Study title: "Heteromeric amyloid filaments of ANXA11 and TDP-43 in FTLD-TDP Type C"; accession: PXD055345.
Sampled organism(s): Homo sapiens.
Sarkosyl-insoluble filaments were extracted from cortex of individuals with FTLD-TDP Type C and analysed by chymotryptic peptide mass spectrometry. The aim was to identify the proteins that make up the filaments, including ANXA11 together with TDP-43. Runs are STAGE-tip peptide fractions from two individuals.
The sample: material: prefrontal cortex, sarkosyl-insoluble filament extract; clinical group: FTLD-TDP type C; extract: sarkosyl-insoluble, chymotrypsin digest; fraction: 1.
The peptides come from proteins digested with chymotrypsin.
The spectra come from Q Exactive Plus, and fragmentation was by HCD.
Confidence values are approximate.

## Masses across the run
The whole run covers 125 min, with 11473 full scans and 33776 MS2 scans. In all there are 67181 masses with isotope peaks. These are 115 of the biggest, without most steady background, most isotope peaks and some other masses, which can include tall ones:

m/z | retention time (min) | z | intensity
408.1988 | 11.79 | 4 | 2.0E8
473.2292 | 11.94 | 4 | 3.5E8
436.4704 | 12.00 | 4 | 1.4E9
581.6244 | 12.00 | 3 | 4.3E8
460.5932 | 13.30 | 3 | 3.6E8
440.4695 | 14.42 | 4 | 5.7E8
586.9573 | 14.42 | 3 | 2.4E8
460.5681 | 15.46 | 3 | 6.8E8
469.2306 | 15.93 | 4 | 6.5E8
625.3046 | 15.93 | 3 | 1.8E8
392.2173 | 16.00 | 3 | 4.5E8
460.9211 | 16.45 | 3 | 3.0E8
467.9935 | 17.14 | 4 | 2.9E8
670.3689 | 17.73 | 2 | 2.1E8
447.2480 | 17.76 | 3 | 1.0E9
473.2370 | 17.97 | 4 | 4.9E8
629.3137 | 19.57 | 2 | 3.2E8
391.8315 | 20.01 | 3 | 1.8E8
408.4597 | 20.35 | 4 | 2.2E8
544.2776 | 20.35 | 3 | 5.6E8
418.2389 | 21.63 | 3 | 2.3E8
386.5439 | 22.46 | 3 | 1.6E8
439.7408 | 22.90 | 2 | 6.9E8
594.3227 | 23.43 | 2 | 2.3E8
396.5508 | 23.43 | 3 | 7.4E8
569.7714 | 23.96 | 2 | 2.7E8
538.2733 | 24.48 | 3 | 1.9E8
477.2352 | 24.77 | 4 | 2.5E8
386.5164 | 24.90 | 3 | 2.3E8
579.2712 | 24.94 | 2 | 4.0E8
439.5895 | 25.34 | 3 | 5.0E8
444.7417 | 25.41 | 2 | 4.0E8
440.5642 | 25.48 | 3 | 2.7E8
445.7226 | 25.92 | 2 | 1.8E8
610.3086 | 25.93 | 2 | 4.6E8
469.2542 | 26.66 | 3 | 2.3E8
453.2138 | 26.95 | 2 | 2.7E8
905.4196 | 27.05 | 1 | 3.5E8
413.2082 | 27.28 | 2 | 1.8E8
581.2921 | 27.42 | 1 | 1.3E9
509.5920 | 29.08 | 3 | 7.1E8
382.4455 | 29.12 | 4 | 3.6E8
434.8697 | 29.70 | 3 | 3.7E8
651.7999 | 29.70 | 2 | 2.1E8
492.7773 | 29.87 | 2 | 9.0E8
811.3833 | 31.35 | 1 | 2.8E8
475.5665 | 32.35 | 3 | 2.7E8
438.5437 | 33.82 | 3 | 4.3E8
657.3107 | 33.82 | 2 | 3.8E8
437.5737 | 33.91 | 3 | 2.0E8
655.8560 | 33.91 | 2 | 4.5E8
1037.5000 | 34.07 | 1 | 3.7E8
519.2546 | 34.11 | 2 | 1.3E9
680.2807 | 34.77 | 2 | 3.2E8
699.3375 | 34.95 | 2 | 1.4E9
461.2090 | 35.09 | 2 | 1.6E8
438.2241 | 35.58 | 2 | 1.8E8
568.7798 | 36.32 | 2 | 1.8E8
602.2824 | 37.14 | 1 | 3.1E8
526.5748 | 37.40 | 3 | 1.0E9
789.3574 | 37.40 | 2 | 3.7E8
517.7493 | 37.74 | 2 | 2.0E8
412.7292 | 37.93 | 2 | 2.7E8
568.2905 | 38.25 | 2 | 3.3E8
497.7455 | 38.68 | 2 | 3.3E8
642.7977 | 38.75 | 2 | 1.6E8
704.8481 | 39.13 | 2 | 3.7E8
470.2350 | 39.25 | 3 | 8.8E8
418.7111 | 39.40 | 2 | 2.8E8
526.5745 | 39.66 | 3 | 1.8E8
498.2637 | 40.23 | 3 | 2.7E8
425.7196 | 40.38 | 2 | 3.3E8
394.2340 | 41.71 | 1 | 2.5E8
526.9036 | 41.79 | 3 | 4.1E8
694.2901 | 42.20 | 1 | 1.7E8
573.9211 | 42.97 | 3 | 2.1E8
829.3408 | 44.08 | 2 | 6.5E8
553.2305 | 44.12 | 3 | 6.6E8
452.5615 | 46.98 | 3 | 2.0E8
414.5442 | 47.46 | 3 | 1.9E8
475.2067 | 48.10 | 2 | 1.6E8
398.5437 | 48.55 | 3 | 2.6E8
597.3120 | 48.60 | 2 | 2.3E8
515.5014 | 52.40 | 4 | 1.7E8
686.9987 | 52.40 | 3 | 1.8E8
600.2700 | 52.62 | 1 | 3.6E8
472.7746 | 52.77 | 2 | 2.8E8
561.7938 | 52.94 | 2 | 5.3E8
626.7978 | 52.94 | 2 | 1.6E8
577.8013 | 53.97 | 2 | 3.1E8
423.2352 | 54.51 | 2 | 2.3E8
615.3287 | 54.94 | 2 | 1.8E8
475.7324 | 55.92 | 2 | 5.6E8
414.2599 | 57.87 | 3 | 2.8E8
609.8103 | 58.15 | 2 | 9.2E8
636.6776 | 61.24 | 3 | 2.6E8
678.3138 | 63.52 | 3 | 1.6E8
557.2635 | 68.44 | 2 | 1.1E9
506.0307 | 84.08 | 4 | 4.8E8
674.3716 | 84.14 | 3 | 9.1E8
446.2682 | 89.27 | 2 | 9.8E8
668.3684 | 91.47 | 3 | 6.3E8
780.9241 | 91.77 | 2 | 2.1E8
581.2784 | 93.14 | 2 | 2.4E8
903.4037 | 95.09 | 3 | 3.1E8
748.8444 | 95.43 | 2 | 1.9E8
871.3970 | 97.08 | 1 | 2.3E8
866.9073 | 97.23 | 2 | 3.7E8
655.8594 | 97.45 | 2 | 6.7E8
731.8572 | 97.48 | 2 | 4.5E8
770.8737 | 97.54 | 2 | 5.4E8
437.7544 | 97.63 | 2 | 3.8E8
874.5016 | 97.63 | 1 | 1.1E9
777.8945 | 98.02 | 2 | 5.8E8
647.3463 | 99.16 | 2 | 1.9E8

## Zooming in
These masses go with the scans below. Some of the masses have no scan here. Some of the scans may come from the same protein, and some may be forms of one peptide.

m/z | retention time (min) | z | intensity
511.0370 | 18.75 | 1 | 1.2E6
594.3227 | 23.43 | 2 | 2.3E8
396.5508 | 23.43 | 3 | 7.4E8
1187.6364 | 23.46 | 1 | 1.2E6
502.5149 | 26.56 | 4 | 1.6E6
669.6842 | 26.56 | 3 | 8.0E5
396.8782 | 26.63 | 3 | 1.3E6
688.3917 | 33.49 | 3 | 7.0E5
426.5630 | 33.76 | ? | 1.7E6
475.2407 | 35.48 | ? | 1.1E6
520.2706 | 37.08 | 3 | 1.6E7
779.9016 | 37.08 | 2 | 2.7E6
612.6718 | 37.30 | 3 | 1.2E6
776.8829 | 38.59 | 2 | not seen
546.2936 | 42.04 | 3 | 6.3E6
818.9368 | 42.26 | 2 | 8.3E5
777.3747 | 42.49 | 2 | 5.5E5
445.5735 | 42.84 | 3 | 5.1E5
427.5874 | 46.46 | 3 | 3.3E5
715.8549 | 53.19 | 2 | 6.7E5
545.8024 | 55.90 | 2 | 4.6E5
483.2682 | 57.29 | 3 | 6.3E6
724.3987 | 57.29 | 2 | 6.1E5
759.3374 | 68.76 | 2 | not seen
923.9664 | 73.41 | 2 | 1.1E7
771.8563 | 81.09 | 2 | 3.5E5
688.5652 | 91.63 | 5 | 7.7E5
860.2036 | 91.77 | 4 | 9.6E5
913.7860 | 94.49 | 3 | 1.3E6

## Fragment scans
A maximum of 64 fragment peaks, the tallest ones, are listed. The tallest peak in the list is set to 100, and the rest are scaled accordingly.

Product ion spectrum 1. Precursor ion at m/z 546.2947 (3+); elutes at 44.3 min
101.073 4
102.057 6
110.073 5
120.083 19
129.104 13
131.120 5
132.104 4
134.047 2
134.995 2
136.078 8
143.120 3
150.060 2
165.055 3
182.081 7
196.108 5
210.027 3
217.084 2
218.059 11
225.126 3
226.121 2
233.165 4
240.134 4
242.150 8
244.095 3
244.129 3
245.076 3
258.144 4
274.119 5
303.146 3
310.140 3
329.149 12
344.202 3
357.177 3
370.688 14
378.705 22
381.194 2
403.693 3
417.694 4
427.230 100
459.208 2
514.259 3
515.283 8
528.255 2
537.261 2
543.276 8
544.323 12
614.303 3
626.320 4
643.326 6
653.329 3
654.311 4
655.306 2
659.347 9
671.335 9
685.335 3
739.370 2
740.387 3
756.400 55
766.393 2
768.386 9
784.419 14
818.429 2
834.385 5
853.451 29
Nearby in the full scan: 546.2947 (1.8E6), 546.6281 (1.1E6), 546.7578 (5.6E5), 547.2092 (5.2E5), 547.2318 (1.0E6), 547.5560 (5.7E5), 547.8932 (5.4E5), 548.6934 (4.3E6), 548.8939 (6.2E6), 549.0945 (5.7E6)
Peak labels: 132.104 [y1]; 544.323 [y4]; 659.347 [y5]; 756.400 [y6]; 378.705 [y6++]; 853.451 [y7]; 427.230 [y7++]; 242.150 [b2]; 357.177 [b3]; 671.335 [b6]; 784.419 [b7]; 739.370 [y6-NH3]; 225.126 [b2-NH3]; 653.329 [b6-H2O]; 654.311 [b6-NH3]; 240.134 [int KE-H2O]; 244.095 [int QD]; 244.129 [int DK]; 258.144 [int KE]; 310.140 [int PPD]; 528.255 [int DQQR]
ID: IQDKEGIPPDQQRL
Est. probability: 0.99

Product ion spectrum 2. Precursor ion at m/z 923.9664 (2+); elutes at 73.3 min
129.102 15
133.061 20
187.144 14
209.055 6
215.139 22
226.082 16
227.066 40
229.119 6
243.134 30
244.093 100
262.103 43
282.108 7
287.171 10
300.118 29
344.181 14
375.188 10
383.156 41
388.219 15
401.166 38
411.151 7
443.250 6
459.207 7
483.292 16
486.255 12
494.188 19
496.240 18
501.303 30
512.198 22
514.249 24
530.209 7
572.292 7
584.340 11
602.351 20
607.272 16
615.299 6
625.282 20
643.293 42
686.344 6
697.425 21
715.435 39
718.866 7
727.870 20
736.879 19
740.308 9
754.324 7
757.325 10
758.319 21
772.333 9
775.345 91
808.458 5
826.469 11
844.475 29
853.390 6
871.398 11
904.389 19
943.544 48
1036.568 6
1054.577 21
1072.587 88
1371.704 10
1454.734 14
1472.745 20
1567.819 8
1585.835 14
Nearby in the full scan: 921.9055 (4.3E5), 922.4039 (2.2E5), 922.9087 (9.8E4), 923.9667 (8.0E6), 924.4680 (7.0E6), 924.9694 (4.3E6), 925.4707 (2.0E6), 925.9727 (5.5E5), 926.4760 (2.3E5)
Peak labels: 133.061 [y1]; 262.103 [y2]; 375.188 [y3]; 775.345 [y7]; 904.389 [y8]; 287.171 [b3]; 388.219 [b4]; 501.303 [b5]; 602.351 [b6]; 715.435 [b7]; 844.475 [b8]; 943.544 [b9]; 1072.587 [b10]; 1371.704 [b13]; 1472.745 [b14]; 736.879 [b14++]; 1585.835 [b15]; 244.093 [y2-H2O]; 459.207 [y4-NH3]; 758.319 [y7-NH3]; 483.292 [b5-H2O]; 584.340 [b6-H2O]; 697.425 [b7-H2O]; 826.469 [b8-H2O]; 1054.577 [b10-H2O]; 1454.734 [b14-H2O]; 727.870 [b14-H2O++]; 1567.819 [b15-H2O]; 187.144 [int TI-CO]; 215.139 [int TI]; 229.119 [int EV]; 243.134 [int LE]; 282.108 [int PSD-H2O]; 300.118 [int PSD]; 344.181 [int TLE]; 401.166 [int PSDT]; 443.250 [int TLEV]; 514.249 [int PSDTI]; 643.293 [int PSDTIE]
ID: TGKTITLEVEPSDTIEN
Est. probability: 0.99

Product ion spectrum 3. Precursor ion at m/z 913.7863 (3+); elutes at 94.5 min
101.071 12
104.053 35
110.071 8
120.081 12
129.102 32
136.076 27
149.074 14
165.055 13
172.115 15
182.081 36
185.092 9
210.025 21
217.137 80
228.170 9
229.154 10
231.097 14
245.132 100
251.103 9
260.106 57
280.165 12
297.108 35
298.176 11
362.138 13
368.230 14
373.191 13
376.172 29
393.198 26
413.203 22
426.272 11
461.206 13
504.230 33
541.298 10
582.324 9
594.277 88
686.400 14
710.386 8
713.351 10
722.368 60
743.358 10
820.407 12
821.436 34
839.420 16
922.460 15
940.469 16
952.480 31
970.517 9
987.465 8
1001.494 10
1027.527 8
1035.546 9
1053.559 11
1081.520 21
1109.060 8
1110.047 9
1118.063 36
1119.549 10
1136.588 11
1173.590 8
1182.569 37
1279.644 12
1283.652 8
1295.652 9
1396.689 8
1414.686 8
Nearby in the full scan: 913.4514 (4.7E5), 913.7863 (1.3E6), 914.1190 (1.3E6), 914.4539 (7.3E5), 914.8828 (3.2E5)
Peak labels: 182.081 [y1]; 297.108 [y2]; 594.277 [y5]; 722.368 [y6]; 821.436 [y7]; 952.480 [y8]; 1081.520 [y9]; 1182.569 [y10]; 1295.652 [y11]; 1396.689 [y12]; 1118.063 [y20++]; 245.132 [b2]; 376.172 [b3]; 504.230 [b4]; 743.358 [b7]; 970.517 [b9]; 1109.060 [y20-H2O++]; 713.351 [b13-H2O++]; 820.407 [b15-H2O++]; 217.137 [a2]; 185.092 [int PS]; 228.170 [int KV]; 231.097 [int ET]; 260.106 [int MQ]; 280.165 [int PSI-H2O]; 298.176 [int PSI]; 362.138 [int TEM]; 368.230 [int PAAK]; 373.191 [int LMQ]; 413.203 [int PSID]; 426.272 [int KPSI]; 461.206 [int TEMV]; 582.324 [int PAAKVD]; 101.071 [Imm-Q]; 104.053 [Imm-M]; 136.076 [Imm-Y]
ID: MLMQPAAKVDQETLTEMVKPSIDY selected as M+1
Est. probability: 0.99

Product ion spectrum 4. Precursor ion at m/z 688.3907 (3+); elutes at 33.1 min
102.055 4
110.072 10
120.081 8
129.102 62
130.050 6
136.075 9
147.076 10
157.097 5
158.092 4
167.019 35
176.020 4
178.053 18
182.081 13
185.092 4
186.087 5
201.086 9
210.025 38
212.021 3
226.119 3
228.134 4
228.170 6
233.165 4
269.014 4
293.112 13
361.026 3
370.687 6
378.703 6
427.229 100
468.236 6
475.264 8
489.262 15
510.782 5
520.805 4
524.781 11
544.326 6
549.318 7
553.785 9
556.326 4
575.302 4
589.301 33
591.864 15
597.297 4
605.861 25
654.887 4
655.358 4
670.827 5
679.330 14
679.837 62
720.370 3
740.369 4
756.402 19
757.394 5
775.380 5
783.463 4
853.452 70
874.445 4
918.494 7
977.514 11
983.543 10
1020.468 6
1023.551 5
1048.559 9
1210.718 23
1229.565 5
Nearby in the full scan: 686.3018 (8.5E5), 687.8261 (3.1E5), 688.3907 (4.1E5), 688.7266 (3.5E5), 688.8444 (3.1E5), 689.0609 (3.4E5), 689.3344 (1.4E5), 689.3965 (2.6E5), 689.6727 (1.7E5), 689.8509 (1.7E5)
Relative to scan 1, this peptide measures about 426.29 Da heavier. Shared peaks include that scan's y4, y6, y6++, y7 and y7++. Moved by the same mass: scan 1's b3 to 783.463 (b7 here), b7 to 1210.718 (b11 here).
Peak labels: 544.326 [y4]; 756.402 [y6]; 378.703 [y6++]; 853.452 [y7]; 427.229 [y7++]; 1023.551 [y9]; 918.494 [y16++]; 228.170 [b2]; 783.463 [b7]; 520.805 [b9++]; 549.318 [b10++]; 1210.718 [b11]; 605.861 [b11++]; 475.264 [y8-NH3++]; 102.055 [Imm-E]
ID: VKAKIQDKEGIPPDQQRL
Est. probability: 0.90

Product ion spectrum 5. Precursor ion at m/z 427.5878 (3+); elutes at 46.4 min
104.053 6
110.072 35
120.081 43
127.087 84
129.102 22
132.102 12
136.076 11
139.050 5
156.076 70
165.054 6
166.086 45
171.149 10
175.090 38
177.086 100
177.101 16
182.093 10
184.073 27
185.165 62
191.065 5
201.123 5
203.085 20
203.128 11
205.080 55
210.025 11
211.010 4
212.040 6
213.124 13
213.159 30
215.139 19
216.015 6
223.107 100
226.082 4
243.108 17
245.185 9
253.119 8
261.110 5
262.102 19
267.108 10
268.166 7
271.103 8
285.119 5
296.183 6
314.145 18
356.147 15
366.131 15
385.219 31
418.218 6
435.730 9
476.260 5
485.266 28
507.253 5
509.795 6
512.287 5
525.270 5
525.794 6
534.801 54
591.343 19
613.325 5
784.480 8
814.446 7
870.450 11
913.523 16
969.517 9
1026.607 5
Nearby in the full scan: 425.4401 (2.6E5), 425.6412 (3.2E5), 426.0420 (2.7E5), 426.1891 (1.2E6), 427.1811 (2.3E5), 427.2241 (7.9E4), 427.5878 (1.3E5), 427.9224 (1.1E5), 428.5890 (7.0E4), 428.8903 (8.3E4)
Peak labels: 156.076 [y1]; 285.119 [y2]; 870.450 [y7]; 435.730 [y7++]; 969.517 [y8]; 485.266 [y8++]; 534.801 [y9++]; 591.343 [y10++]; 213.159 [b2]; 267.108 [y2-H2O]; 476.260 [y8-H2O++]; 525.794 [y9-H2O++]; 185.165 [a2]; 110.072 [Imm-H]; 120.081 [Imm-F]
ID: VLVVGRFPKEH
Est. probability: 0.99

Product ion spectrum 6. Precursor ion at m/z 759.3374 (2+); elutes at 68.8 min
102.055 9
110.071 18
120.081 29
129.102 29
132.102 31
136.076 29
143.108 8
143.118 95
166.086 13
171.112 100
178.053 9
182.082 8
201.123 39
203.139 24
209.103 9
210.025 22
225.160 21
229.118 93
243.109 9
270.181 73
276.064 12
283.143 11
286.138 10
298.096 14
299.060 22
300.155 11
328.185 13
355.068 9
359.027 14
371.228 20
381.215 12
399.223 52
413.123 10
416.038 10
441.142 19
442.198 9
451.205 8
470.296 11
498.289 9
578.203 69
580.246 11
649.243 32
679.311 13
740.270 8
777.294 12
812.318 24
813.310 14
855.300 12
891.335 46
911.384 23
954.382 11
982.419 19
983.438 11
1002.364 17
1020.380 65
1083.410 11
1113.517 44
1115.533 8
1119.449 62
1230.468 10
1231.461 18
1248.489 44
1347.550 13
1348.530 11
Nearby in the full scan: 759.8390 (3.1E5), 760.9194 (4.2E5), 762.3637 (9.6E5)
Peak labels: 166.086 [y1]; 441.142 [y3]; 578.203 [y4]; 649.243 [y5]; 777.294 [y6]; 891.335 [y7]; 1020.380 [y8]; 1119.449 [y9]; 1248.489 [y10]; 1347.550 [y11]; 171.112 [b2]; 270.181 [b3]; 399.223 [b4]; 498.289 [b5]; 1002.364 [y8-H2O]; 1230.468 [y10-H2O]; 1231.461 [y10-NH3]; 381.215 [b4-H2O]; 143.118 [a2]; 371.228 [a4]; 470.296 [a5]; 201.123 [int VE-CO]; 209.103 [int AH]; 229.118 [int VE]; 243.109 [int NQ]; 276.064 [int C[+57.0215]D]; 298.096 [int HC[+57.0215]]; 328.185 [int VEV]; 413.123 [int HC[+57.0215]D]; 451.205 [int NQAH]; 102.055 [Imm-E]; 110.071 [Imm-H]; 120.081 [Imm-F]
ID: GIVEVENQAHC[+57.0215]DF
Est. probability: 0.99

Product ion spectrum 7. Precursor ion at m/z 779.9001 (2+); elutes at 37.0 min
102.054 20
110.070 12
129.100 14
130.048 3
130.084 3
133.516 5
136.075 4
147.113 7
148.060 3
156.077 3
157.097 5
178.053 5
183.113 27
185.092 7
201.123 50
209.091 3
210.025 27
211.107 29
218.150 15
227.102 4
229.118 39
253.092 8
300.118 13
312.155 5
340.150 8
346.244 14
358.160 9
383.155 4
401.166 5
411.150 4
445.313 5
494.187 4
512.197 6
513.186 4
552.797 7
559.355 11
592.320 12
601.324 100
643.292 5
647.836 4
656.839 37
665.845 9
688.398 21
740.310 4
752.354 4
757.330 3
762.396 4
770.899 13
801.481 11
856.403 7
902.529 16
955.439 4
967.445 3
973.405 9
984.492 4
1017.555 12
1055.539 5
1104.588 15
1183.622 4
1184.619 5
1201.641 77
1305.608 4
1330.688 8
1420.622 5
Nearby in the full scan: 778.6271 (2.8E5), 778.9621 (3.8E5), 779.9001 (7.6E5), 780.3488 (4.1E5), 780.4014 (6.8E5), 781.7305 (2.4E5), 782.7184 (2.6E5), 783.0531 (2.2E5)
Peak labels: 147.113 [y1]; 218.150 [y2]; 346.244 [y3]; 445.313 [y4]; 559.355 [y5]; 688.398 [y6]; 801.481 [y7]; 902.529 [y8]; 1017.555 [y9]; 1104.588 [y10]; 552.797 [y10++]; 1201.641 [y11]; 601.324 [y11++]; 1330.688 [y12]; 665.845 [y12++]; 229.118 [b2]; 358.160 [b3]; 129.100 [y1-H2O]; 130.084 [y1-NH3]; 1183.622 [y11-H2O]; 1184.619 [y11-NH3]; 592.320 [y11-H2O++]; 656.839 [y12-H2O++]; 211.107 [b2-H2O]; 340.150 [b3-H2O]; 740.310 [b7-H2O]; 102.054 [a1]; 201.123 [a2]; 770.899 [precursor-H2O++]; 157.097 [int PS-CO]; 185.092 [int PS]; 209.091 [int EP-H2O]; 227.102 [int EP]; 300.118 [int PSD]; 401.166 [int PSDT]; 643.292 [int PSDTIE]
ID: EVEPSDTIENVKAK
Est. probability: 0.99

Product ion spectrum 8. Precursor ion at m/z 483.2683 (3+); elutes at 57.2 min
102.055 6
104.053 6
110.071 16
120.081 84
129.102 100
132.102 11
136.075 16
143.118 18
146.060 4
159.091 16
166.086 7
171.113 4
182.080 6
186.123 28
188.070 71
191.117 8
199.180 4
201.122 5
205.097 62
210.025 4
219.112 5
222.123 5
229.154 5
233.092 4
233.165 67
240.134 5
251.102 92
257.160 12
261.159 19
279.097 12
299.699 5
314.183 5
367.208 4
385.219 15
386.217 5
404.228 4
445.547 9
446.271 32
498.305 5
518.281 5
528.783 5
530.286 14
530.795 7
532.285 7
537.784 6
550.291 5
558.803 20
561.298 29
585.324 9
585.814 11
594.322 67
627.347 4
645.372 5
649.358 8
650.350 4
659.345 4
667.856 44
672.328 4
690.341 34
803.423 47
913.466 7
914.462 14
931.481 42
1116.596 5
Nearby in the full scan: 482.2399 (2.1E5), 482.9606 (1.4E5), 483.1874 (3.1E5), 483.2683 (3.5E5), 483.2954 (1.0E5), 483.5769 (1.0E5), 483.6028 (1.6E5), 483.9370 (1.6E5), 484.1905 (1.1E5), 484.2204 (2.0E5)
Peak labels: 132.102 [y1]; 446.271 [y4]; 561.298 [y5]; 690.341 [y6]; 803.423 [y7]; 931.481 [y8]; 1116.596 [y10]; 558.803 [y10++]; 594.322 [y11++]; 667.856 [y12++]; 261.159 [b2]; 645.372 [b6]; 186.123 [y3-H2O++]; 672.328 [y6-H2O]; 913.466 [y8-H2O]; 914.462 [y8-NH3]; 550.291 [y10-NH3++]; 585.814 [y11-NH3++]; 659.345 [y12-NH3++]; 314.183 [b3-H2O]; 233.165 [a2]; 191.117 [int FA-CO]; 219.112 [int FA]; 257.160 [int KQ]; 385.219 [int AGKQ]; 404.228 [int FAGK]; 102.055 [Imm-E]; 120.081 [Imm-F]
ID: IFAGKQLEDGRTL
Est. probability: 0.99

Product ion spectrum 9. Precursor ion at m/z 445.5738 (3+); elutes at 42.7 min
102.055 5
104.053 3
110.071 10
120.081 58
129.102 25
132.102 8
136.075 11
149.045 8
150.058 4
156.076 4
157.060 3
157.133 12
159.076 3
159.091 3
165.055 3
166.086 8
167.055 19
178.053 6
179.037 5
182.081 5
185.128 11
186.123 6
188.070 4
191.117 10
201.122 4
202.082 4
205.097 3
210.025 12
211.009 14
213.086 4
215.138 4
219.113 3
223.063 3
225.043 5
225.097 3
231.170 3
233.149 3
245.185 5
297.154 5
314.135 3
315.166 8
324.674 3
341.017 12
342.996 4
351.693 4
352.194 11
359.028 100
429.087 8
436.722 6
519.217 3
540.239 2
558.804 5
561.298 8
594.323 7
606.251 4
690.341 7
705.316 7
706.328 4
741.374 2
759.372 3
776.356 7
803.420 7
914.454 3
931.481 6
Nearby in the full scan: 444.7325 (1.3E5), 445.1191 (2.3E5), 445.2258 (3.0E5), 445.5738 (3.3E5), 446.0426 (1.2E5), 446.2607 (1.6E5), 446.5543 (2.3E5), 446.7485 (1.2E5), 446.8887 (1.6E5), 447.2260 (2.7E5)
Relative to scan 8, this peptide measures about 113.08 Da lighter. The peaks in common include that scan's y1, y5, y6, y7, y8, y10++ and y11++.
Peak labels: 132.102 [y1]; 233.149 [y2]; 561.298 [y5]; 690.341 [y6]; 803.420 [y7]; 931.481 [y8]; 558.804 [y10++]; 594.323 [y11++]; 219.113 [b2]; 215.138 [y2-H2O]; 186.123 [y3-H2O++]; 914.454 [y8-NH3]; 191.117 [a2]; 102.055 [Imm-E]; 120.081 [Imm-F]
ID: FAGKQLEDGRTL
Est. probability: 0.99

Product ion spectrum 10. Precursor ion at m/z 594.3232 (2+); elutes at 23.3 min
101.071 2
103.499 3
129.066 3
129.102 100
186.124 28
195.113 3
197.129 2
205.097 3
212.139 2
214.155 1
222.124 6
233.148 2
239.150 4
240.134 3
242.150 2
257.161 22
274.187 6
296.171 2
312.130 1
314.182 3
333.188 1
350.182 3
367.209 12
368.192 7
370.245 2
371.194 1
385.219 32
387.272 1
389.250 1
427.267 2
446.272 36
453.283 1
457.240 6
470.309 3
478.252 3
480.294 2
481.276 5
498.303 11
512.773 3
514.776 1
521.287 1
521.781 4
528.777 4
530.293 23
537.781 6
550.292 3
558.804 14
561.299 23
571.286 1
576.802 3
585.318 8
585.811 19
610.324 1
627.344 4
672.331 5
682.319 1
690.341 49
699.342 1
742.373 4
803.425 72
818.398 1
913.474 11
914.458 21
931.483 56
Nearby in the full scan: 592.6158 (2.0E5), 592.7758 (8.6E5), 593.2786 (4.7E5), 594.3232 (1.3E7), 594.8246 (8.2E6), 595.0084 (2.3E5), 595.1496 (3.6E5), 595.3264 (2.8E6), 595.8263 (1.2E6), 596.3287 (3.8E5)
Against scan 9, this peptide measures about 147.07 Da lighter. Shared peaks include scan 9's y2, y5, y6, y7, y8 and y10++.
Peak labels: 233.148 [y2]; 389.250 [y3]; 446.272 [y4]; 561.299 [y5]; 690.341 [y6]; 803.425 [y7]; 931.483 [y8]; 530.293 [y9++]; 558.804 [y10++]; 129.066 [b2]; 257.161 [b3]; 385.219 [b4]; 498.303 [b5]; 627.344 [b6]; 742.373 [b7]; 478.252 [b9++]; 528.777 [b10++]; 672.331 [y6-H2O]; 913.474 [y8-H2O]; 914.458 [y8-NH3]; 457.240 [y8-H2O++]; 521.287 [y9-H2O++]; 521.781 [y9-NH3++]; 550.292 [y10-NH3++]; 239.150 [b3-H2O]; 240.134 [b3-NH3]; 367.209 [b4-H2O]; 368.192 [b4-NH3]; 480.294 [b5-H2O]; 481.276 [b5-NH3]; 610.324 [b6-NH3]; 101.071 [a2]; 470.309 [a5]; 585.318 [precursor-H2O++]; 585.811 [precursor-NH3++]; 186.124 [int GK]; 214.155 [int QL-CO]; 242.150 [int QL]; 314.182 [int GKQ]; 370.245 [int KQL]; 371.194 [int QLE]; 427.267 [int GKQL]
ID: AGKQLEDGRTL
Est. probability: 0.99

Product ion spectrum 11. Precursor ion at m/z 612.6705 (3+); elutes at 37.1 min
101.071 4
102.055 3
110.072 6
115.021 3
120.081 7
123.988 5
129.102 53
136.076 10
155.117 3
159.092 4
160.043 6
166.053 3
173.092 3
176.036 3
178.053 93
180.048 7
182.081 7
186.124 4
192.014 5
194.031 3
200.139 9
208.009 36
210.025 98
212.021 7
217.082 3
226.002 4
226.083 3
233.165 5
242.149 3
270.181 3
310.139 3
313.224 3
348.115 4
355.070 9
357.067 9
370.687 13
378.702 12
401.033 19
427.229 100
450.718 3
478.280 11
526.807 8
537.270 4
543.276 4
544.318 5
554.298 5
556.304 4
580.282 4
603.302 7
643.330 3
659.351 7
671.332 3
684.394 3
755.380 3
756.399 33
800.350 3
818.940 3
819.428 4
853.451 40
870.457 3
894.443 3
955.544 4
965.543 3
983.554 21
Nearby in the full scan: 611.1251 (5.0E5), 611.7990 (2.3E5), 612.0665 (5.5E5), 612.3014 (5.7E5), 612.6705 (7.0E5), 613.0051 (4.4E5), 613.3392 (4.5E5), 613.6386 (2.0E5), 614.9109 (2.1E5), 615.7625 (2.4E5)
Against scan 1, this peptide measures about 199.13 Da heavier. Shared peaks include scan 1's y4, y5, y6, y6++, y7 and y7++. Shifted by that mass: scan 1's b3 to 556.304 (b5 here), b6 to 870.457 (b8 here), b7 to 983.554 (b9 here).
Peak labels: 544.318 [y4]; 659.351 [y5]; 756.399 [y6]; 378.702 [y6++]; 853.451 [y7]; 427.229 [y7++]; 818.940 [y14++]; 200.139 [b2]; 313.224 [b3]; 556.304 [b5]; 684.394 [b6]; 870.457 [b8]; 983.554 [b9]; 965.543 [b9-H2O]; 310.139 [int PPD]; 101.071 [Imm-Q]; 102.055 [Imm-E]
ID: AKIQDKEGIPPDQQRL
Est. probability: 0.99

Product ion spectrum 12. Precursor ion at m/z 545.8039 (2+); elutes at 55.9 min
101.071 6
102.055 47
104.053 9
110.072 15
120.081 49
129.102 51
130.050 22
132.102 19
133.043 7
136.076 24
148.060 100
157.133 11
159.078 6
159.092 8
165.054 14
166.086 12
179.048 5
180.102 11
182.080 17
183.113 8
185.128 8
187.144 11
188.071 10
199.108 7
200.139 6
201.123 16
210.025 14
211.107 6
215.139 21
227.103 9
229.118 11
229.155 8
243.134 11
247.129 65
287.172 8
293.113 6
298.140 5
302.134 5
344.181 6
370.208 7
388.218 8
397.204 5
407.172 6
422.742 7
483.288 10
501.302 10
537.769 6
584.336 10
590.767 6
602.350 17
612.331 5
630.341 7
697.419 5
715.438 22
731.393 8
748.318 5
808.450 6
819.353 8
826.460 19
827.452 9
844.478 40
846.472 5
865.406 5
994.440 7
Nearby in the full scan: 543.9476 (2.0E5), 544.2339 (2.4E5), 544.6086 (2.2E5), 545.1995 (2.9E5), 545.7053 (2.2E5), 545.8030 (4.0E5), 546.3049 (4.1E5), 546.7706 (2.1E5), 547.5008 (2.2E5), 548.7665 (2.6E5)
Compared with scan 2, this peptide measures about 756.33 Da lighter. Recurring here: scan 2's b3, b4, b5, b6, b7 and b8. Shifted by that mass: that scan's y8 to 148.060 (y1 here).
Peak labels: 148.060 [y1]; 247.129 [y2]; 159.078 [b2]; 287.172 [b3]; 388.218 [b4]; 501.302 [b5]; 602.350 [b6]; 715.438 [b7]; 844.478 [b8]; 422.742 [b8++]; 130.050 [y1-H2O]; 229.118 [y2-H2O]; 370.208 [b4-H2O]; 483.288 [b5-H2O]; 584.336 [b6-H2O]; 697.419 [b7-H2O]; 826.460 [b8-H2O]; 827.452 [b8-NH3]; 187.144 [int TI-CO]; 215.139 [int TI]; 243.134 [int LE]; 344.181 [int TLE]; 102.055 [Imm-E]
ID: TGKTITLEVE
Est. probability: 0.99

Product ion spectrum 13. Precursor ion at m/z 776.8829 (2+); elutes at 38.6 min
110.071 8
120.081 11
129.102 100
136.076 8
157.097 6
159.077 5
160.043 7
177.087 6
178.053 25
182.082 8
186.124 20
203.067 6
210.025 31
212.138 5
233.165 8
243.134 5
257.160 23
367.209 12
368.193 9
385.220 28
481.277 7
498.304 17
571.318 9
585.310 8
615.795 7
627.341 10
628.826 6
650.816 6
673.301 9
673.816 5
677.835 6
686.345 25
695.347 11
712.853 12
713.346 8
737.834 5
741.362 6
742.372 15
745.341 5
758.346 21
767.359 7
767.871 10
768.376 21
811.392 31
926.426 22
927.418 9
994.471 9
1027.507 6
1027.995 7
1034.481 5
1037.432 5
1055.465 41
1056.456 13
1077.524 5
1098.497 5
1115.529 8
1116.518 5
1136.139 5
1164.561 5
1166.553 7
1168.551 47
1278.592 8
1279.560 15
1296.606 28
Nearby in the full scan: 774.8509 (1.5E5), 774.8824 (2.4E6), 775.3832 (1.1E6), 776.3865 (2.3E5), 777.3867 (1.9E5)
Compared with scan 10, the neutral mass is about 365.12 Da heavier. Recurring here: that scan's b3, b4, b5, b6 and b7. Moved by the same mass: scan 10's y4 to 811.392 (y7 here), y5 to 926.426 (y8 here), y6 to 1055.465 (y9 here), y7 to 1168.551 (y10 here), y8 to 1296.606 (y11 here).
Peak labels: 182.082 [y1]; 811.392 [y7]; 926.426 [y8]; 1055.465 [y9]; 1168.551 [y10]; 1296.606 [y11]; 712.853 [y12++]; 741.362 [y13++]; 257.160 [b3]; 385.220 [b4]; 498.304 [b5]; 627.341 [b6]; 742.372 [b7]; 585.310 [b11++]; 628.826 [b12++]; 686.345 [b13++]; 1278.592 [y11-H2O]; 1279.560 [y11-NH3]; 367.209 [b4-H2O]; 368.193 [b4-NH3]; 481.277 [b5-NH3]; 677.835 [b13-NH3++]; 767.871 [precursor-H2O++]; 768.376 [precursor-NH3++]; 186.124 [int GK]; 203.067 [int SD]; 243.134 [int LE]; 136.076 [Imm-Y]
ID: AGKQLEDGRTLSDY
Est. probability: 0.99

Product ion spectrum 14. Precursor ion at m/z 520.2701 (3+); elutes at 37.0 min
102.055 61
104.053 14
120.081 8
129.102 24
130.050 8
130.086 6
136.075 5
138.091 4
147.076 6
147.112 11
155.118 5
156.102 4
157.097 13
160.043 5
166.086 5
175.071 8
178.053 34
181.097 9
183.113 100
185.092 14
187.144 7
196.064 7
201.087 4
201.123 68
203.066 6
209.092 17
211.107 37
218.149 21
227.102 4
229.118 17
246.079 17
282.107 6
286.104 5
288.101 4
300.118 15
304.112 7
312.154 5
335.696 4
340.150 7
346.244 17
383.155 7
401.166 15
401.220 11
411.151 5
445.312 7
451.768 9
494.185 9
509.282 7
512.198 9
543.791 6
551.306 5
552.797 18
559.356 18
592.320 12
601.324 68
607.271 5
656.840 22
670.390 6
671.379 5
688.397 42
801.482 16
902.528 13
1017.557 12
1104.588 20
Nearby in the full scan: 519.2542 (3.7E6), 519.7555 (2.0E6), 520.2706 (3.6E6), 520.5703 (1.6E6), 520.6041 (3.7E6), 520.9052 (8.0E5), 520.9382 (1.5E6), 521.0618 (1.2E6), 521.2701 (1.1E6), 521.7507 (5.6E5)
Same neutral mass as scan 7, in a different charge state and at about the same time. Shared peaks include that scan's y5, y6, y7, y8, y9, y10, y10++ and y11++.
Peak labels: 147.112 [y1]; 218.149 [y2]; 346.244 [y3]; 445.312 [y4]; 559.356 [y5]; 688.397 [y6]; 801.482 [y7]; 902.528 [y8]; 451.768 [y8++]; 1017.557 [y9]; 509.282 [y9++]; 1104.588 [y10]; 552.797 [y10++]; 601.324 [y11++]; 401.220 [y11+++]; 229.118 [b2]; 129.102 [y1-H2O]; 130.086 [y1-NH3]; 670.390 [y6-H2O]; 335.696 [y6-H2O++]; 543.791 [y10-H2O++]; 592.320 [y11-H2O++]; 656.840 [y12-H2O++]; 211.107 [b2-H2O]; 340.150 [b3-H2O]; 102.055 [a1]; 201.123 [a2]; 157.097 [int PS-CO]; 175.071 [int SD-CO]; 185.092 [int PS]; 203.066 [int SD]; 209.092 [int EP-H2O]; 227.102 [int EP]; 282.107 [int PSD-H2O]; 286.104 [int SDT-H2O]; 300.118 [int PSD]; 304.112 [int SDT]; 401.166 [int PSDT]
ID: EVEPSDTIENVKAK
Est. probability: 0.99

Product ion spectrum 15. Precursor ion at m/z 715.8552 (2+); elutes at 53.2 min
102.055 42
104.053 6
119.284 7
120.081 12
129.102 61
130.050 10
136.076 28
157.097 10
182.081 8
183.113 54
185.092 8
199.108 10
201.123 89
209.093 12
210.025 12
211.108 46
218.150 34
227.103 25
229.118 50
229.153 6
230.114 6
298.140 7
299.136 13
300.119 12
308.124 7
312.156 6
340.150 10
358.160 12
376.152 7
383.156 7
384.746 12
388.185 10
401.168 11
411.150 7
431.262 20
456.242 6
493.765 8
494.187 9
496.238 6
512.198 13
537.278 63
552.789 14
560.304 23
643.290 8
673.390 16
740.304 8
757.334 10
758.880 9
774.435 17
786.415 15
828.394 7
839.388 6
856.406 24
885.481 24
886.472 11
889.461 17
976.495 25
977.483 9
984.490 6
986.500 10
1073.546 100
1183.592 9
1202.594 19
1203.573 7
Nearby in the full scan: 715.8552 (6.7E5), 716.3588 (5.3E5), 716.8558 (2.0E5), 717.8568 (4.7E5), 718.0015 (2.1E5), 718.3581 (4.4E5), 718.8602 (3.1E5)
Compared with scan 7, this peptide measures about 128.09 Da lighter. Recurring here: that scan's b2 and b3. Shifted by that mass: that scan's y3 to 218.150 (y2 here), y5 to 431.262 (y4 here), y6 to 560.304 (y5 here), y7 to 673.390 (y6 here), y8 to 774.435 (y7 here).
Peak labels: 218.150 [y2]; 431.262 [y4]; 560.304 [y5]; 673.390 [y6]; 774.435 [y7]; 889.461 [y8]; 976.495 [y9]; 1073.546 [y10]; 537.278 [y10++]; 1202.594 [y11]; 229.118 [b2]; 358.160 [b3]; 211.108 [b2-H2O]; 340.150 [b3-H2O]; 740.304 [b7-H2O]; 102.055 [a1]; 201.123 [a2]; 157.097 [int PS-CO]; 185.092 [int PS]; 199.108 [int EP-CO]; 209.093 [int EP-H2O]; 227.103 [int EP]; 300.119 [int PSD]; 401.168 [int PSDT]; 456.242 [int IENV]; 643.290 [int PSDTIE]
ID: EVEPSDTIENVKA
Est. probability: 0.99

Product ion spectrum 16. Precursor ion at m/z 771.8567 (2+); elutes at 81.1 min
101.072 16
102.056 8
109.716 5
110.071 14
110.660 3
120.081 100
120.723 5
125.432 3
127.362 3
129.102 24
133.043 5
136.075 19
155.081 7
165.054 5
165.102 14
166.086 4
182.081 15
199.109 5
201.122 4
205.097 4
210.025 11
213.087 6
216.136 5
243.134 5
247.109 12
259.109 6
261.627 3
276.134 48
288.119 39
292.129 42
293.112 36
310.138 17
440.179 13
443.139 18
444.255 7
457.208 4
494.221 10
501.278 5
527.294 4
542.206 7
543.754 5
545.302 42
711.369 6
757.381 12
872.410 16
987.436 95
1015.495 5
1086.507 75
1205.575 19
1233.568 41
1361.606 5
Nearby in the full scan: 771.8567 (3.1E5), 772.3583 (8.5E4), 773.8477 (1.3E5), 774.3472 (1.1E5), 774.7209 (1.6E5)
Peak labels: 182.081 [y1]; 310.138 [y2]; 457.208 [y3]; 444.255 [b4]; 545.302 [b5]; 757.381 [b7]; 872.410 [b8]; 987.436 [b9]; 494.221 [b9++]; 1086.507 [b10]; 543.754 [b10++]; 1233.568 [b11]; 292.129 [y2-H2O]; 293.112 [y2-NH3]; 440.179 [y3-NH3]; 527.294 [b5-H2O]; 1205.575 [a11]; 201.122 [int SL]; 213.087 [int PD]; 276.134 [int FQ]; 443.139 [int PDDD]; 542.206 [int PDDDV]; 101.072 [Imm-Q]; 120.081 [Imm-F]; 136.075 [Imm-Y]
ID: SRSLTPDDDVFQY
Est. probability: 0.99

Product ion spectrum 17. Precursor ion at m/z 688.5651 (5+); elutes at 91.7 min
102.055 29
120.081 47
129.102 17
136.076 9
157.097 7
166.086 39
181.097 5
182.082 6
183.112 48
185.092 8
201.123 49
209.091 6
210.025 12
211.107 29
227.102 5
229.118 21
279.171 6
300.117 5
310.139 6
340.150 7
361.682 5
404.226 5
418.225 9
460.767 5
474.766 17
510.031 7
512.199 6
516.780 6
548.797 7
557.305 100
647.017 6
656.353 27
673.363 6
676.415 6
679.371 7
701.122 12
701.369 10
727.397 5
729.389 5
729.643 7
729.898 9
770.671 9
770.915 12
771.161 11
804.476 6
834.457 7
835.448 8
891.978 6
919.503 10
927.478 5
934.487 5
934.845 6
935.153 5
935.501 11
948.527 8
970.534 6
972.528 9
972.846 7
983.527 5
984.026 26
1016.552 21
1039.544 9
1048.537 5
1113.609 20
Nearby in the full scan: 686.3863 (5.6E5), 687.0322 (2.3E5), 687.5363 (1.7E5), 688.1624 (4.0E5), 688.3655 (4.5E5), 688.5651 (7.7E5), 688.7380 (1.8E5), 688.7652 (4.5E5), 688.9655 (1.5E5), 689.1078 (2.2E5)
Peak labels: 166.086 [y1]; 279.171 [y2]; 676.415 [y5]; 804.476 [y6]; 919.503 [y7]; 1016.552 [y8]; 1113.609 [y9]; 557.305 [y9++]; 229.118 [b2]; 548.797 [y9-NH3++]; 211.107 [b2-H2O]; 340.150 [b3-H2O]; 102.055 [a1]; 201.123 [a2]; 157.097 [int PS-CO]; 185.092 [int PS]; 209.091 [int EP-H2O]; 227.102 [int EP]; 300.117 [int PSD]; 310.139 [int PPD]; 120.081 [Imm-F]
ID: EVEPSDTIENVKAKIQDKEGIPPDQQRLIF selected as M+2
Est. probability: 0.85

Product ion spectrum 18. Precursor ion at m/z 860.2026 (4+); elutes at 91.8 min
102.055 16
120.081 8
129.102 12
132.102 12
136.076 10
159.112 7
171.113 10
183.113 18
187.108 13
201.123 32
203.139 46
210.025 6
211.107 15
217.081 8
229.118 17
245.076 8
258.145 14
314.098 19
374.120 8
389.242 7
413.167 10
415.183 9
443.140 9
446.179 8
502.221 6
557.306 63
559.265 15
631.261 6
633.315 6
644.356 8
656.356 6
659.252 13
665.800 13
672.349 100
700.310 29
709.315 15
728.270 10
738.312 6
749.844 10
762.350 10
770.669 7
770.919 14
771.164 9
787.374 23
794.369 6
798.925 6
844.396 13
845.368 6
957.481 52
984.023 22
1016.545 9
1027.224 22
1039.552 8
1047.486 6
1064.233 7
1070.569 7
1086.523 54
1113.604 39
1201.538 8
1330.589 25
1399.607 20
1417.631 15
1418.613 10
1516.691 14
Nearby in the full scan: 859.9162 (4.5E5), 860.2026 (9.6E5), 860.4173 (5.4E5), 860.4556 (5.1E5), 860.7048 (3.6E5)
Peak labels: 1016.545 [y8]; 1113.604 [y9]; 557.306 [y9++]; 770.919 [y13++]; 1027.224 [y27+++]; 770.669 [y27++++]; 229.118 [b2]; 211.107 [b2-H2O]; 102.055 [a1]; 201.123 [a2]; 120.081 [Imm-F]
ID: EVEPSDTIENVKAKIQDKEGIPPDQQRLIF selected as M+1
Est. probability: 0.45
Close rivals: EVEPSDTIEN[+0.9840]VKAKIQDKEGIPPDQQRLIF, 0.10

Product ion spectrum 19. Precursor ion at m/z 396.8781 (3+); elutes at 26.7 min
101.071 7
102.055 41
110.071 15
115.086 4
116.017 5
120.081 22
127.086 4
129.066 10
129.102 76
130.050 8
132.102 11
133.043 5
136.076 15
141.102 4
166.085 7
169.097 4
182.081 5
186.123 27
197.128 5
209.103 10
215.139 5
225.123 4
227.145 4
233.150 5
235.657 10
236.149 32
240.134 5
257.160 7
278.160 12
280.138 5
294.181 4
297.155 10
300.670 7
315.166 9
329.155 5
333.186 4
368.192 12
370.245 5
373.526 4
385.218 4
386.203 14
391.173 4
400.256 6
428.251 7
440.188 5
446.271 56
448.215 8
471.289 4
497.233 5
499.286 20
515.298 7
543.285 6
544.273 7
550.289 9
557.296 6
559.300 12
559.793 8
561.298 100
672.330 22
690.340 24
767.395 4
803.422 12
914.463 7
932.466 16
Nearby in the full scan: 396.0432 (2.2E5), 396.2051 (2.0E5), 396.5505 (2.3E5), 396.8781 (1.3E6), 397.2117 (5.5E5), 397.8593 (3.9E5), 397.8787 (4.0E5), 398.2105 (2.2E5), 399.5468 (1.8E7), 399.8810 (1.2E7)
Against scan 10, this peptide measures about 0.98 Da heavier. Recurring here: that scan's b2, b3, y2, y4, y5, y6 and y7. Shifted by that mass, divided by the ion's charge: that scan's b4 to 386.203, b5 to 499.286, y8 to 932.466, y10++ to 559.300.
Peak labels: 132.102 [y1]; 233.150 [y2]; 446.271 [y4]; 561.298 [y5]; 690.340 [y6]; 803.422 [y7]; 932.466 [y8]; 559.300 [y10++]; 129.066 [b2]; 257.160 [b3]; 386.203 [b4]; 499.286 [b5]; 215.139 [y2-H2O]; 186.123 [y3-H2O++]; 543.285 [y5-H2O]; 544.273 [y5-NH3]; 672.330 [y6-H2O]; 914.463 [y8-H2O]; 550.289 [y10-H2O++]; 240.134 [b3-NH3]; 120.081 [b3-H2O++]; 368.192 [b4-H2O]; 101.071 [a2]; 471.289 [a5]; 315.166 [int GKQ[+0.9840]]; 329.155 [int DGR]; 428.251 [int GKQ[+0.9840]L]; 102.055 [Imm-E]
ID: AGKQ[+0.9840]LEDGRTL
Est. probability: 0.99

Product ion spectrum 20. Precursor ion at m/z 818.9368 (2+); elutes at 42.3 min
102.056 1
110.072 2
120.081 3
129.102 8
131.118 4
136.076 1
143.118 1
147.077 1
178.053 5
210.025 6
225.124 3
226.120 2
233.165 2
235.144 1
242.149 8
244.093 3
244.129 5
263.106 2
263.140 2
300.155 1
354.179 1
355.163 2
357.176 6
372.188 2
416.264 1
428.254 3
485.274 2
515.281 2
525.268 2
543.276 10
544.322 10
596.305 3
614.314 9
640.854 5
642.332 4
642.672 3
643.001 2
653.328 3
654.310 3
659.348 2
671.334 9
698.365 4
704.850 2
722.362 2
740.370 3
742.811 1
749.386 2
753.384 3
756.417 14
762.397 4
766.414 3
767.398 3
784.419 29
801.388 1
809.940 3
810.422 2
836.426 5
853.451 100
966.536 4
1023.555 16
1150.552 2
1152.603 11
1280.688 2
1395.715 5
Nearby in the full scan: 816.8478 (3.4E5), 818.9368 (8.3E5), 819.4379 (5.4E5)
The same neutral mass as scan 1, at another charge, but 2 min earlier. Recurring here: scan 1's b2, b3, b6, b7, y4, y5 and y7.
Peak labels: 416.264 [y3]; 544.322 [y4]; 659.348 [y5]; 853.451 [y7]; 966.536 [y8]; 1023.555 [y9]; 1152.603 [y10]; 1280.688 [y11]; 640.854 [y11++]; 1395.715 [y12]; 698.365 [y12++]; 762.397 [y13++]; 242.149 [b2]; 357.176 [b3]; 485.274 [b4]; 614.314 [b5]; 671.334 [b6]; 784.419 [b7]; 753.384 [b13++]; 836.426 [y7-NH3]; 225.124 [b2-NH3]; 596.305 [b5-H2O]; 653.328 [b6-H2O]; 654.310 [b6-NH3]; 766.414 [b7-H2O]; 767.398 [b7-NH3]; 809.940 [precursor-H2O++]; 810.422 [precursor-NH3++]; 244.093 [int QD]; 244.129 [int DK]; 300.155 [int EGI]; 372.188 [int QDK]; 722.362 [int PPDQQR]; 102.056 [Imm-E]
ID: IQDKEGIPPDQQRL
Est. probability: 0.99

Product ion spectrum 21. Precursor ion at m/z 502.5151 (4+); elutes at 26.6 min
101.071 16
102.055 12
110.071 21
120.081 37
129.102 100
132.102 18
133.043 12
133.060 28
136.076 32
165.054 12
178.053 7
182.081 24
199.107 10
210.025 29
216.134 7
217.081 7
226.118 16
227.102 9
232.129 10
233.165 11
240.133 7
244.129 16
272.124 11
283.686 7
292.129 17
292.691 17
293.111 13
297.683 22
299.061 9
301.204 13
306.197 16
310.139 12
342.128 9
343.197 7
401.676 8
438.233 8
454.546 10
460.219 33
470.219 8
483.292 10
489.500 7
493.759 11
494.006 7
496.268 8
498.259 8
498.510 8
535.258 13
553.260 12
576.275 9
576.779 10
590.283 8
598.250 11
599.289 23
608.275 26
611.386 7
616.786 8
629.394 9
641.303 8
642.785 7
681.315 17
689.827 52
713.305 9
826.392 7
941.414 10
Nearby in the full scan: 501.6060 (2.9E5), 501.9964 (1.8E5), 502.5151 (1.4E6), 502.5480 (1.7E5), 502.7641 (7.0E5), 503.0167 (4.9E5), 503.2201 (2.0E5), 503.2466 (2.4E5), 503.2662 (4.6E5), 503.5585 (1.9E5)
Peak labels: 182.081 [y1]; 310.139 [y2]; 438.233 [y3]; 553.260 [y4]; 576.779 [y9++]; 641.303 [y10++]; 689.827 [y11++]; 460.219 [y11+++]; 216.134 [b2]; 629.394 [b6]; 292.129 [y2-H2O]; 293.111 [y2-NH3]; 681.315 [y11-NH3++]; 199.107 [b2-NH3]; 611.386 [b6-H2O]; 306.197 [b6-H2O++]; 498.259 [precursor-NH3++++]; 342.128 [int PED]; 713.305 [int PEDKQD]; 101.071 [Imm-Q]; 102.055 [Imm-E]; 136.076 [Imm-Y]; 498.510 [precursor-NH3++++ iso1]
ID: KSKLATPEDKQDIDKQY
Est. probability: 0.99

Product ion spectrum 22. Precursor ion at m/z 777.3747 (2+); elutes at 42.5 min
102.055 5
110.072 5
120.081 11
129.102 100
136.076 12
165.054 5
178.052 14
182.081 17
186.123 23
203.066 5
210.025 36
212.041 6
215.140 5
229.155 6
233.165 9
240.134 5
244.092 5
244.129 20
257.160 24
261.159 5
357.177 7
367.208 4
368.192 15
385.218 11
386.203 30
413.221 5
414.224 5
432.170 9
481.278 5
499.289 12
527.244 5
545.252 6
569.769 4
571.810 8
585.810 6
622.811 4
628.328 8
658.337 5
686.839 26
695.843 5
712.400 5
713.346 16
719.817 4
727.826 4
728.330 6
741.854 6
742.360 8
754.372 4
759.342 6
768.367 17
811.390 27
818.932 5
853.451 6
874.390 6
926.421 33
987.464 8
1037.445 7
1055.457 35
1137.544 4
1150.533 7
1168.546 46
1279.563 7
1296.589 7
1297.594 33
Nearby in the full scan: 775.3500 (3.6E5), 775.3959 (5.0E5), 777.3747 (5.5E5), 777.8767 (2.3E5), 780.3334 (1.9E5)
Compared with scan 13, this peptide measures about 0.98 Da heavier. The peaks in common include scan 13's b3, y1, y7, y8, y9 and y10. Shifted by that mass, divided by the ion's charge: scan 13's b4 to 386.203, b5 to 499.289, b6 to 628.328, b11++ to 585.810, b13++ to 686.839.
Peak labels: 182.081 [y1]; 754.372 [y6]; 811.390 [y7]; 926.421 [y8]; 1055.457 [y9]; 1168.546 [y10]; 1297.594 [y11]; 713.346 [y12++]; 741.854 [y13++]; 257.160 [b3]; 386.203 [b4]; 499.289 [b5]; 628.328 [b6]; 585.810 [b11++]; 686.839 [b13++]; 1037.445 [y9-H2O]; 1150.533 [y10-H2O]; 1279.563 [y11-H2O]; 240.134 [b3-NH3]; 368.192 [b4-H2O]; 481.278 [b5-H2O]; 768.367 [precursor-H2O++]; 186.123 [int GK]; 203.066 [int SD]; 215.140 [int TL]; 102.055 [Imm-E]; 136.076 [Imm-Y]; 742.360 [y13++ iso1]
ID: AGKQ[+0.9840]LEDGRTLSDY
Est. probability: 0.99

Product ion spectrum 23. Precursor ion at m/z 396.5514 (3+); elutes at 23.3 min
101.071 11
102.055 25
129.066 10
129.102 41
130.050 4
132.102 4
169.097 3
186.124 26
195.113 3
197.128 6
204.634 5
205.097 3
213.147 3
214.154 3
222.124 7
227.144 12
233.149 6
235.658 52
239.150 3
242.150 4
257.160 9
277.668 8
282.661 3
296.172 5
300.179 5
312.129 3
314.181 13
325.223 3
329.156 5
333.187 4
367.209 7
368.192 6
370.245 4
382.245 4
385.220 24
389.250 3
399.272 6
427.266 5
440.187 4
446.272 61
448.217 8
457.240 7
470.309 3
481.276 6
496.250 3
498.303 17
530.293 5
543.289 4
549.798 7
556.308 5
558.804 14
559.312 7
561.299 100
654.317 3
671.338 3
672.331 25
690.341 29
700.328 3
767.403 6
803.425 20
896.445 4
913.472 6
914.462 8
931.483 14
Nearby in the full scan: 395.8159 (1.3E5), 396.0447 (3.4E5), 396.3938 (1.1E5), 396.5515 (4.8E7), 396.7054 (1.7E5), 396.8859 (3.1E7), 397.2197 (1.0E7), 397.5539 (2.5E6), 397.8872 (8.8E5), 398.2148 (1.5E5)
Same neutral mass as scan 10, at another charge and at about the same time. Recurring here: scan 10's y3, y4, y5, y6, y7, y8, y9++ and y10++.
Peak labels: 132.102 [y1]; 233.149 [y2]; 389.250 [y3]; 446.272 [y4]; 561.299 [y5]; 690.341 [y6]; 803.425 [y7]; 931.483 [y8]; 530.293 [y9++]; 558.804 [y10++]; 129.066 [b2]; 257.160 [b3]; 385.220 [b4]; 498.303 [b5]; 186.124 [y3-H2O++]; 543.289 [y5-H2O]; 672.331 [y6-H2O]; 913.472 [y8-H2O]; 914.462 [y8-NH3]; 457.240 [y8-H2O++]; 549.798 [y10-H2O++]; 239.150 [b3-H2O]; 367.209 [b4-H2O]; 368.192 [b4-NH3]; 481.276 [b5-NH3]; 101.071 [a2]; 470.309 [a5]; 214.154 [int QL-CO]; 242.150 [int QL]; 314.181 [int GKQ]; 329.156 [int DGR]; 370.245 [int KQL]; 427.266 [int GKQL]; 102.055 [Imm-E]
ID: AGKQLEDGRTL
Est. probability: 0.99

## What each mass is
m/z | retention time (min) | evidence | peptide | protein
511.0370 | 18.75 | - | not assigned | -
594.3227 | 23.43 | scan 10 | AGKQLEDGRTL | RPS27A (or a close relative)
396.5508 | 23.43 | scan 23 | AGKQLEDGRTL | RPS27A (or a close relative)
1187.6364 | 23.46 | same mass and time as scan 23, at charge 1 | AGKQLEDGRTL | RPS27A (or a close relative)
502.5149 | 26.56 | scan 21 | KSKLATPEDKQDIDKQY | SEPTIN5
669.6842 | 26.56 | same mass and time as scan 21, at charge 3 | KSKLATPEDKQDIDKQY | SEPTIN5
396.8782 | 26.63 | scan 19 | AGKQ[+0.9840]LEDGRTL | RPS27A (or a close relative)
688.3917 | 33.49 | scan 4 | VKAKIQDKEGIPPDQQRL | RPS27A (or a close relative)
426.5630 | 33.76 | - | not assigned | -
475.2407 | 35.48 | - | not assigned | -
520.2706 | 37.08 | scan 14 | EVEPSDTIENVKAK | RPS27A (or a close relative)
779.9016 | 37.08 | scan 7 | EVEPSDTIENVKAK | RPS27A (or a close relative)
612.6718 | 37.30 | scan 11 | AKIQDKEGIPPDQQRL | RPS27A (or a close relative)
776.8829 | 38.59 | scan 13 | AGKQLEDGRTLSDY | RPS27A (or a close relative)
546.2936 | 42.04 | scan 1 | IQDKEGIPPDQQRL | RPS27A (or a close relative)
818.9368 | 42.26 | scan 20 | IQDKEGIPPDQQRL | RPS27A (or a close relative)
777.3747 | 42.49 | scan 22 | AGKQ[+0.9840]LEDGRTLSDY | RPS27A (or a close relative)
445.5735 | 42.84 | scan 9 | FAGKQLEDGRTL | RPS27A (or a close relative)
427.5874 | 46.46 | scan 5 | VLVVGRFPKEH | CPM
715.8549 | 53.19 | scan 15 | EVEPSDTIENVKA | RPS27A (or a close relative)
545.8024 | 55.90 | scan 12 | TGKTITLEVE | RPS27A (or a close relative)
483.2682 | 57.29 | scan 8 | IFAGKQLEDGRTL | RPS27A (or a close relative)
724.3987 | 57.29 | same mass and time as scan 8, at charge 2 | IFAGKQLEDGRTL | RPS27A (or a close relative)
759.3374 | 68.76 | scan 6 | GIVEVENQAHC[+57.0215]DF | SEPTIN5
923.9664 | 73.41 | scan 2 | TGKTITLEVEPSDTIEN | RPS27A (or a close relative)
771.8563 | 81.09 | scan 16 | SRSLTPDDDVFQY | CPM
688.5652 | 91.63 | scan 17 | EVEPSDTIENVKAKIQDKEGIPPDQQRLIF selected as M+2 | RPS27A (or a close relative)
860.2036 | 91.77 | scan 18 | EVEPSDTIENVKAKIQDKEGIPPDQQRLIF selected as M+1 (only a guess) | RPS27A (or a close relative), if the peptide is right
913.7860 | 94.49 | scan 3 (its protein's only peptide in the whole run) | MLMQPAAKVDQETLTEMVKPSIDY selected as M+1 | LANCL2 (rests on one peptide)

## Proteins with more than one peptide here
- Scans 1, 2, 4, 7, 8, 9, 10, 11, 12, 13, 14, 15, 17, 19, 20, 22 and 23: 12 peptides of Ubiquitin-ribosomal protein eS31 fusion protein (RPS27A, P62979). These scans cover residues 9-59 of its 156 residues. Each could also come from a close relative. Scan 18 may belong here too.
- Scans 5 and 16: 2 peptides of Carboxypeptidase M (CPM, P14384). These scans cover residues 59-69 and 212-224 of its 443 residues.
- Scans 6 and 21: 2 peptides of Septin-5 (SEPTIN5, Q99719). These scans cover residues 8-24 and 268-280 of its 369 residues.